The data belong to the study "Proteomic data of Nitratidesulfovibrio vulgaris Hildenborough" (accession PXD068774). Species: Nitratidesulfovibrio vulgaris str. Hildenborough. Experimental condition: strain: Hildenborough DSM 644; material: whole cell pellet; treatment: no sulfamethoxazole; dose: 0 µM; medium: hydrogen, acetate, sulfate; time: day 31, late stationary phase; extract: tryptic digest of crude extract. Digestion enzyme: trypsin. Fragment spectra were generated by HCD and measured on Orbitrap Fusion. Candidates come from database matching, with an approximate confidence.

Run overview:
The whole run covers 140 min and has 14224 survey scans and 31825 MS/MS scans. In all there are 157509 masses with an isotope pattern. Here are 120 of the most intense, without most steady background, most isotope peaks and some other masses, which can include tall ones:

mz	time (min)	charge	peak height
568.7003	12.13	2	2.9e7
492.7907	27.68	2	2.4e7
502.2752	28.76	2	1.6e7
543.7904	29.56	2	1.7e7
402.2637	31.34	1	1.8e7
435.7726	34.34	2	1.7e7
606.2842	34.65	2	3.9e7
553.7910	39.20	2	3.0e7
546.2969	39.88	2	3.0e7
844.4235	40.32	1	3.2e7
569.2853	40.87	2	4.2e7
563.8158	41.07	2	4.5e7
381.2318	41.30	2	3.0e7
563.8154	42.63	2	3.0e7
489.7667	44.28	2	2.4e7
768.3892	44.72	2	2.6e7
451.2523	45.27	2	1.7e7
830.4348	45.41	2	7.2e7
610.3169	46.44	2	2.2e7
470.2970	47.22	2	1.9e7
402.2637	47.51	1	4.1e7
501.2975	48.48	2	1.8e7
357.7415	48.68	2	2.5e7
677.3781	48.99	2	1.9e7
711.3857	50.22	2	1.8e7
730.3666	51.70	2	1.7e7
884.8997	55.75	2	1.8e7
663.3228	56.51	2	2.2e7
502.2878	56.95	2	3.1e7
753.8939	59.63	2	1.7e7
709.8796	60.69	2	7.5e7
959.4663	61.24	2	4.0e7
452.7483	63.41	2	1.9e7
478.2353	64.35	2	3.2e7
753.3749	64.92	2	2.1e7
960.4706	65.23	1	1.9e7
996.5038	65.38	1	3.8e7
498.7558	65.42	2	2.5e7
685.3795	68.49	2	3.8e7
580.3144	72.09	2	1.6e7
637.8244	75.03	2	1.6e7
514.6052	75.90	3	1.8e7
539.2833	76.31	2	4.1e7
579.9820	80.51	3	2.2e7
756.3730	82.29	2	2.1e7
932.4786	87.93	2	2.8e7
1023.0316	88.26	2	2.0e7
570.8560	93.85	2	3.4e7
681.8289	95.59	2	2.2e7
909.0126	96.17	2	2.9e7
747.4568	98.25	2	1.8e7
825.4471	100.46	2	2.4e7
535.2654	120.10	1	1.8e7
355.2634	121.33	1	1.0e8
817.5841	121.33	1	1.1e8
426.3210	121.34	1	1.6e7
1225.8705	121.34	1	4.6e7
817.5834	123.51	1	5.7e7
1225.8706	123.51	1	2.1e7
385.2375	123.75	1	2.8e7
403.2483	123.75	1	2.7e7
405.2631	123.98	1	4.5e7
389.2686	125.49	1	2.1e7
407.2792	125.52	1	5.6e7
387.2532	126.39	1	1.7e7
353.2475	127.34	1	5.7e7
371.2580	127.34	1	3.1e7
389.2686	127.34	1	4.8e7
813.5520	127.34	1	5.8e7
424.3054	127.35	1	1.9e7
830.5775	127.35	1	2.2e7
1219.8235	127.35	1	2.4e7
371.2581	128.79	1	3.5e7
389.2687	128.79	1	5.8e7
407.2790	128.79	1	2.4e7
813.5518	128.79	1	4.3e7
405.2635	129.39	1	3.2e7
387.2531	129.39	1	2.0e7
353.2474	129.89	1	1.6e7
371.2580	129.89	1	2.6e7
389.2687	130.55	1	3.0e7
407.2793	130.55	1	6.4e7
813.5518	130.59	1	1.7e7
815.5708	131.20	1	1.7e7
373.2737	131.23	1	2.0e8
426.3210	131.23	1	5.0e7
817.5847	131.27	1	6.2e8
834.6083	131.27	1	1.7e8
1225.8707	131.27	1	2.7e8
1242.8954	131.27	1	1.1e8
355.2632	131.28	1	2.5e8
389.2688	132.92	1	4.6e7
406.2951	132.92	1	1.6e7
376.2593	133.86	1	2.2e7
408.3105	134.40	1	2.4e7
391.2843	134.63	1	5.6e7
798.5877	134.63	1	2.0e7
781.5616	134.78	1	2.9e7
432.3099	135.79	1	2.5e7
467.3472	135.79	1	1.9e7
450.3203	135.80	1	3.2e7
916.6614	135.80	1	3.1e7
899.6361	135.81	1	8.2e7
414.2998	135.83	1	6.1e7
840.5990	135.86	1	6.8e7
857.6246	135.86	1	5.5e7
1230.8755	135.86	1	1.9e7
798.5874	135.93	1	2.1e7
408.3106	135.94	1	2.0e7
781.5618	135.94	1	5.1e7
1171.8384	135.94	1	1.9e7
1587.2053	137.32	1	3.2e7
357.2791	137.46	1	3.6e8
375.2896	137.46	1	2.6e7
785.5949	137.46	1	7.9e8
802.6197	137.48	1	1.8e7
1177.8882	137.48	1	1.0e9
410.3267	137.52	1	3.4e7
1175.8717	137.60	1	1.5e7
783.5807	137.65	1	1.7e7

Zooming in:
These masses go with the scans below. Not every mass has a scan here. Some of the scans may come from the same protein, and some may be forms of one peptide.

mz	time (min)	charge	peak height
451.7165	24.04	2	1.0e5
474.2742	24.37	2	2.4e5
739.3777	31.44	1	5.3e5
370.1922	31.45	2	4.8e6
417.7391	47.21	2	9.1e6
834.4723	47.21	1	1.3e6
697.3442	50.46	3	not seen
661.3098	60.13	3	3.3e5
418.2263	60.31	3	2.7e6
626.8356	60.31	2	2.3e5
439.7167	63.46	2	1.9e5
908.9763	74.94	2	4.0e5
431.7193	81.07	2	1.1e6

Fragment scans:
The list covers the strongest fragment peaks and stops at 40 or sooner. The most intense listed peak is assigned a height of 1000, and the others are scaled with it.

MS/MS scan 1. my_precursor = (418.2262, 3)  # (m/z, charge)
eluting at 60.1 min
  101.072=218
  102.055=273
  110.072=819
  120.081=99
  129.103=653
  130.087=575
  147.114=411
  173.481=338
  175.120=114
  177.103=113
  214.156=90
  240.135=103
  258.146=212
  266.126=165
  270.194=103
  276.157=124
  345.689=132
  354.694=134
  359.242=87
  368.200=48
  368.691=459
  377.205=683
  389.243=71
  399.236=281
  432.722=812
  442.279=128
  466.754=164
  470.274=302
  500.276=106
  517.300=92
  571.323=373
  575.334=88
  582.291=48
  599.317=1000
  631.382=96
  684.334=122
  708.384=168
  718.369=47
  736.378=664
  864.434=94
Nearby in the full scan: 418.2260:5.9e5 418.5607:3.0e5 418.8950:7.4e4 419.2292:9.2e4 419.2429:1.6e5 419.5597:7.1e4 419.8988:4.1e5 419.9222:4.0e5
Likeliest peptide: RLEAEHQIEK
Assignment confidence: almost certain
Not ruled out: none close
Source protein: Ketol-acid reductoisomerase (NADP(+)) (ilvC, Q72CA6)
Peak identities:
147.114 y1 +K
276.157 y2 +E
389.243 y3 +I
517.300 y4 +Q
270.194 b2 +RL
399.236 b3 +E
470.274 b4 +A
599.317 b5 +E
736.378 b6 +H
368.691 b6^2+
864.434 b7 +Q
432.722 b7^2+
129.103 y1-H2O
130.087 y1-NH3
258.146 y2-H2O
500.276 y4-NH3
582.291 b5-NH3
718.369 b6-H2O
442.279 a4
571.323 a5
708.384 a6
266.126 int(HQ)
101.072 imm. Q
102.055 imm. E
110.072 imm. H

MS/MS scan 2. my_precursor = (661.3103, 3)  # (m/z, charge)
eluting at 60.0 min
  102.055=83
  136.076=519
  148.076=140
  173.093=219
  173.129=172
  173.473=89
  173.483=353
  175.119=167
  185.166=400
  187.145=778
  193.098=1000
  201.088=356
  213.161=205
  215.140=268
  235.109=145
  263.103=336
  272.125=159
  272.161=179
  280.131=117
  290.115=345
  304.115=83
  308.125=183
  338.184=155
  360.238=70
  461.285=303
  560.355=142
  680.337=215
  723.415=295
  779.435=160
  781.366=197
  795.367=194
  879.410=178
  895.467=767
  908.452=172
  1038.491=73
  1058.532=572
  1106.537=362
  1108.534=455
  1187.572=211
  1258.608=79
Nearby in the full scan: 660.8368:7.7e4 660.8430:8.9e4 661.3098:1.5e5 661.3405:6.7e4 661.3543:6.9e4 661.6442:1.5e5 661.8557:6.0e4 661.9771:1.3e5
Likeliest peptide: [+57.0215]-YSISDTAEYGDYVTGKR
Assignment confidence: more likely than not
Not ruled out: none close
Source protein: Ketol-acid reductoisomerase (NADP(+)) (ilvC, Q72CA6), if the peptide is right
Peak identities:
175.119 y1 +R
360.238 y3 +GK
461.285 y4 +T
560.355 y5 +V
723.415 y6 +Y
895.467 y8 +GD
1058.532 y9 +Y
1187.572 y10 +E
1258.608 y11 +A
680.337 y12^2+ +T
781.366 y14^2+ +SD
308.125 b2 +[+57.0215]-YS
795.367 b7
290.115 b2-H2O
193.098 a1
280.131 a2
173.093 int(TA)
201.088 int(AE)
304.115 int(SDT)
102.055 imm. E
136.076 imm. Y

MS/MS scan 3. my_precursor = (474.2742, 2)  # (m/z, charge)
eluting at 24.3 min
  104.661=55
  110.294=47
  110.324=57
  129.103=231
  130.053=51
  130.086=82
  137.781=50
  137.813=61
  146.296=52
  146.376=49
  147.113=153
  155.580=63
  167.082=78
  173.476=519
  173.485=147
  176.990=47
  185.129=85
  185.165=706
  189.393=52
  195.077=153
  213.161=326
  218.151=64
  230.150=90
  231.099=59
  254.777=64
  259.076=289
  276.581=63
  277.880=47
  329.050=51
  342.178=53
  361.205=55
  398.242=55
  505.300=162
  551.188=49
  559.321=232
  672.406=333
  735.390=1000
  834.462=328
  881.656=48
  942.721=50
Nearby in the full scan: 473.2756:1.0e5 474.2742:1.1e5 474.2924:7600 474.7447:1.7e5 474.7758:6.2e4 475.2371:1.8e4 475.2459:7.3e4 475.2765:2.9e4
Likeliest peptide: IVTEETKK
Assignment confidence: highly likely
Not ruled out: none close
Source protein: Ketol-acid reductoisomerase (NADP(+)) (ilvC, Q72CA6)
Peak identities:
147.113 y1 +K
505.300 y4 +ETK
735.390 y6 +TE
834.462 y7 +V
213.161 b2 +IV
129.103 y1-H2O
130.086 y1-NH3
185.165 a2
230.150 int(TK)
231.099 int(TE)

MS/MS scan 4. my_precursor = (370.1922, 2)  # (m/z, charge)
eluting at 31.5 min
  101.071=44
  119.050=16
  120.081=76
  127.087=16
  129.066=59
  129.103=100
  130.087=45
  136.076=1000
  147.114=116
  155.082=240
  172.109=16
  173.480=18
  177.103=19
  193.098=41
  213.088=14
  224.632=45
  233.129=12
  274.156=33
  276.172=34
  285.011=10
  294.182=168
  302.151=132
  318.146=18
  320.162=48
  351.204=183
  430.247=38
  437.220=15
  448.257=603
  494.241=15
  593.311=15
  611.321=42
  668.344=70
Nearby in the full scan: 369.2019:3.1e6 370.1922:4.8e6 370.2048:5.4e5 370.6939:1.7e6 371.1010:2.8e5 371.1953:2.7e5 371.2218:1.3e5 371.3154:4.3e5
Likeliest peptide: AGYPGFK
Assignment confidence: almost certain
Not ruled out: none close
Source protein: Ketol-acid reductoisomerase (NADP(+)) (ilvC, Q72CA6)
Peak identities:
147.114 y1 +K
294.182 y2 +F
351.204 y3 +G
448.257 y4 +P
224.632 y4^2+
611.321 y5 +Y
668.344 y6 +G
129.066 b2 +AG
129.103 y1-H2O
130.087 y1-NH3
276.172 y2-H2O
430.247 y4-H2O
101.071 a2
127.087 int(PG-CO)
155.082 int(PG)
302.151 int(PGF)
318.146 int(GYP)
120.081 imm. F
136.076 imm. Y

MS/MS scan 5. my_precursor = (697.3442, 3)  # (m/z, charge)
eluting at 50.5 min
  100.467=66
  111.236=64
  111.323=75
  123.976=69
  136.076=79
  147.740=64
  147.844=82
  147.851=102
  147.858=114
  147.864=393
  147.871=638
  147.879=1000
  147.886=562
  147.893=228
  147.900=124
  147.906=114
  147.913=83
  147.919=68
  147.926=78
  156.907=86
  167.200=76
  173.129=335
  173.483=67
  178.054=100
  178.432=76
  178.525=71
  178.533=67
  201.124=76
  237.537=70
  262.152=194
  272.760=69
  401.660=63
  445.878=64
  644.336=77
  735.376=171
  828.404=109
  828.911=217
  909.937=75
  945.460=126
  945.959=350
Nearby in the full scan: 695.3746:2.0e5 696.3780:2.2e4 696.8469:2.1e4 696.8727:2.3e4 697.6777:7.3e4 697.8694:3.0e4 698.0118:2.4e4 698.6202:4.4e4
Likeliest peptide: SIAYADTRPLEPNTSPDSR
Assignment confidence: highly likely
Not ruled out: none close
Source protein: Chemotaxis MotB protein, putative (DVU_2609, Q728J4)
Peak identities:
262.152 y2 +SR
735.376 y13^2+
828.404 y15^2+ +AD
909.937 y16^2+ +Y
945.460 y17^2+ +A
201.124 b2 +SI
173.129 a2
136.076 imm. Y

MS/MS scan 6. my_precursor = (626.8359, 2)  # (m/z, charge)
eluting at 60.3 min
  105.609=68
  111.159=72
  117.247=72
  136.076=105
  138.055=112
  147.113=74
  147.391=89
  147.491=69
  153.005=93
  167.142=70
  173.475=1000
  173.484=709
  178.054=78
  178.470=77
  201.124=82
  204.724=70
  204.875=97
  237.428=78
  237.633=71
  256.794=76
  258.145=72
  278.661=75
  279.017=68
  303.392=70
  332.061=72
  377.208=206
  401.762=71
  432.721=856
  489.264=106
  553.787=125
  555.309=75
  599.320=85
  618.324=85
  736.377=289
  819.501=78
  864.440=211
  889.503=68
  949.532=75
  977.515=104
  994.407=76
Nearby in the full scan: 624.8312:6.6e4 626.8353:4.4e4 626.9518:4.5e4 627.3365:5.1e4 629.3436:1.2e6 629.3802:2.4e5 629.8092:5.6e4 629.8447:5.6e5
The same neutral mass as scan 1, in a different charge state and at about the same time. Shared peaks include scan 1's b5, b6, b7, b7^2+ and y1.
Likeliest peptide: RLEAEHQIEK
Assignment confidence: almost certain
Not ruled out: none close
Source protein: Ketol-acid reductoisomerase (NADP(+)) (ilvC, Q72CA6)
Peak identities:
147.113 y1 +K
599.320 b5
736.377 b6 +H
864.440 b7 +Q
432.721 b7^2+
977.515 b8 +I
489.264 b8^2+
553.787 b9^2+ +E
258.145 y2-H2O
949.532 a8
618.324 precursor-NH3^2+

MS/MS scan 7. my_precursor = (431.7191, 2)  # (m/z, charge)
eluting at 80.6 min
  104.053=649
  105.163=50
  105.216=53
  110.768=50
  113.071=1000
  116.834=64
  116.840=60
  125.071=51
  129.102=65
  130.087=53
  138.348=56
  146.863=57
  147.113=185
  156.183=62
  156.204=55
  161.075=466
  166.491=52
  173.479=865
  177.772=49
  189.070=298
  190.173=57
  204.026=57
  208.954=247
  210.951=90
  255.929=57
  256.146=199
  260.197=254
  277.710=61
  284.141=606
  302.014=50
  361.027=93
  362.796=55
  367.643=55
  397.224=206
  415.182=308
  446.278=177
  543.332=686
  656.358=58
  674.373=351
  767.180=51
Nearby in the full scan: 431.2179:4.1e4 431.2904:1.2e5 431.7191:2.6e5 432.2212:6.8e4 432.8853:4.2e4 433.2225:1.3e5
Likeliest peptide: GMMPWLK
Assignment confidence: almost certain
Not ruled out: none close
Source protein: Ketol-acid reductoisomerase (NADP(+)) (ilvC, Q72CA6)
Peak identities:
147.113 y1 +K
260.197 y2 +L
446.278 y3 +W
543.332 y4 +P
674.373 y5 +M
189.070 b2 +GM
129.102 y1-H2O
130.087 y1-NH3
161.075 a2
397.224 int(PWL)
415.182 int(MPW)
104.053 imm. M

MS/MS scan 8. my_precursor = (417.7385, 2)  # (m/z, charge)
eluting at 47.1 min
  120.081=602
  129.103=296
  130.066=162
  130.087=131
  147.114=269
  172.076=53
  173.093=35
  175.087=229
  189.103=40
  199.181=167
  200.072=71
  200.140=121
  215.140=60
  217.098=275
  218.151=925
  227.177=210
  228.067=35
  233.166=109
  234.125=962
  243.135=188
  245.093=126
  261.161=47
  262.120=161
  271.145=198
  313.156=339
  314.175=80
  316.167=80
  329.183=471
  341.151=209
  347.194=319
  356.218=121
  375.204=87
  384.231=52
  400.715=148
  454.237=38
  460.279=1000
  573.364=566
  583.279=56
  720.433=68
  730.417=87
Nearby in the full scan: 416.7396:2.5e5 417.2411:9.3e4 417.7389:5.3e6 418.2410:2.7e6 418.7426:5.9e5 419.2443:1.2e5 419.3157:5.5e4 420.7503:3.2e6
Likeliest peptide: NFILEAK
Assignment confidence: almost certain
Not ruled out: none close
Source protein: Ketol-acid reductoisomerase (NADP(+)) (ilvC, Q72CA6)
Peak identities:
147.114 y1 +K
218.151 y2 +A
347.194 y3 +E
460.279 y4 +L
573.364 y5 +I
720.433 y6 +F
262.120 b2 +NF
375.204 b3 +I
129.103 y1-H2O
130.087 y1-NH3
200.140 y2-H2O
329.183 y3-H2O
245.093 b2-NH3
234.125 a2
199.181 int(IL-CO)
215.140 int(LE-CO)
227.177 int(IL)
233.166 int(FI-CO)
243.135 int(LE)
261.161 int(FI)
314.175 int(LEA)
356.218 int(ILE)
120.081 imm. F

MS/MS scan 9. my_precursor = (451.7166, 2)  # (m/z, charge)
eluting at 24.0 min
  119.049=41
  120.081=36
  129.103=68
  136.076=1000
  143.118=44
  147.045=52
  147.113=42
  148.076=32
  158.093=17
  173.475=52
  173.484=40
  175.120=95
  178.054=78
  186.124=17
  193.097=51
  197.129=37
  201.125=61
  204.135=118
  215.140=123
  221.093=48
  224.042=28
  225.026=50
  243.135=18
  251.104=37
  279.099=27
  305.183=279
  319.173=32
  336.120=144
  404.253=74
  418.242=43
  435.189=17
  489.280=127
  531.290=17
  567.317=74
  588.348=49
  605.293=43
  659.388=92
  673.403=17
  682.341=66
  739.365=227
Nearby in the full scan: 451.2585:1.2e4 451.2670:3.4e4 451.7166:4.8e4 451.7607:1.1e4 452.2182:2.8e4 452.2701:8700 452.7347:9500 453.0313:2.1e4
Likeliest peptide: YGDYVTGK
Assignment confidence: almost certain
Not ruled out: none close
Source protein: Ketol-acid reductoisomerase (NADP(+)) (ilvC, Q72CA6)
Peak identities:
147.113 y1 +K
204.135 y2 +G
305.183 y3 +T
404.253 y4 +V
567.317 y5 +Y
682.341 y6 +D
739.365 y7 +G
221.093 b2 +YG
336.120 b3 +D
129.103 y1-H2O
186.124 y2-H2O
193.097 a2
201.125 int(VT)
251.104 int(DY-CO)
279.099 int(DY)
435.189 int(GDYV)
136.076 imm. Y

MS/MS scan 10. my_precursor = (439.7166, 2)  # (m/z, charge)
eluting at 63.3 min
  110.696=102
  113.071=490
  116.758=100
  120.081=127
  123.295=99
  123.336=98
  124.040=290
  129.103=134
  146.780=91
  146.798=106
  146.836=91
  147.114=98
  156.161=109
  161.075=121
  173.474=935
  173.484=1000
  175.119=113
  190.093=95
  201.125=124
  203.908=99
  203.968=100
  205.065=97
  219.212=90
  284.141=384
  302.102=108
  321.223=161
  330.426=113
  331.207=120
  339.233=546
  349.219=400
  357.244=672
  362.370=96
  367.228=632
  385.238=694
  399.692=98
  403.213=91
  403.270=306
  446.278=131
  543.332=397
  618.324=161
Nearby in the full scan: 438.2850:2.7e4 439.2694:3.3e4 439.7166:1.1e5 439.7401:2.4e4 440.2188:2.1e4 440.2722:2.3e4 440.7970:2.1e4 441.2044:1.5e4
Relative to scan 7, the neutral mass is about 16.00 Da heavier. Shared peaks include that scan's y1, y3 and y4. Moved by the same mass: that scan's b2 to 205.065.
Likeliest peptide: GM[+15.9949]MPWLK
Assignment confidence: about even
Not ruled out: GMM[+15.9949]PWLK - less likely
Same sequence; the site is what is uncertain.
Source protein: Ketol-acid reductoisomerase (NADP(+)) (ilvC, Q72CA6)
Peak identities for the first candidate:
147.114 y1 +K
446.278 y3 +WL
543.332 y4 +P
205.065 b2 +GM[+15.9949]
129.103 y1-H2O

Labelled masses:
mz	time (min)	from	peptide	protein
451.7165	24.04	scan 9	YGDYVTGK	ilvC
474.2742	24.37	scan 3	IVTEETKK	ilvC
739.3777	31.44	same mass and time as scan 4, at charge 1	AGYPGFK	ilvC
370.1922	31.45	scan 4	AGYPGFK	ilvC
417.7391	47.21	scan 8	NFILEAK	ilvC
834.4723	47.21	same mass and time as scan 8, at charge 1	NFILEAK	ilvC
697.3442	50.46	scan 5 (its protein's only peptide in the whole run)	SIAYADTRPLEPNTSPDSR	Chemotaxis MotB protein, putative (Q728J4) (rests on one peptide)
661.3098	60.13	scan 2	[+57.0215]-YSISDTAEYGDYVTGKR (uncertain)	ilvC, if the peptide is right
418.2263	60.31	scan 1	RLEAEHQIEK	ilvC
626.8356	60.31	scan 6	RLEAEHQIEK	ilvC
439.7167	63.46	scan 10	GM[+15.9949]MPWLK (site uncertain)	ilvC
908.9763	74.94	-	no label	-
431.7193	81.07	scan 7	GMMPWLK	ilvC

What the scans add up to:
- Scans 1, 3, 4, 6, 7, 8, 9 and 10: 6 peptides of Ketol-acid reductoisomerase (NADP(+)) (ilvC, Q72CA6). These scans cover residues 256-263, 265-272, 289-302, 306-315 and 322-328 of its 331 residues. Scan 2 may belong here too.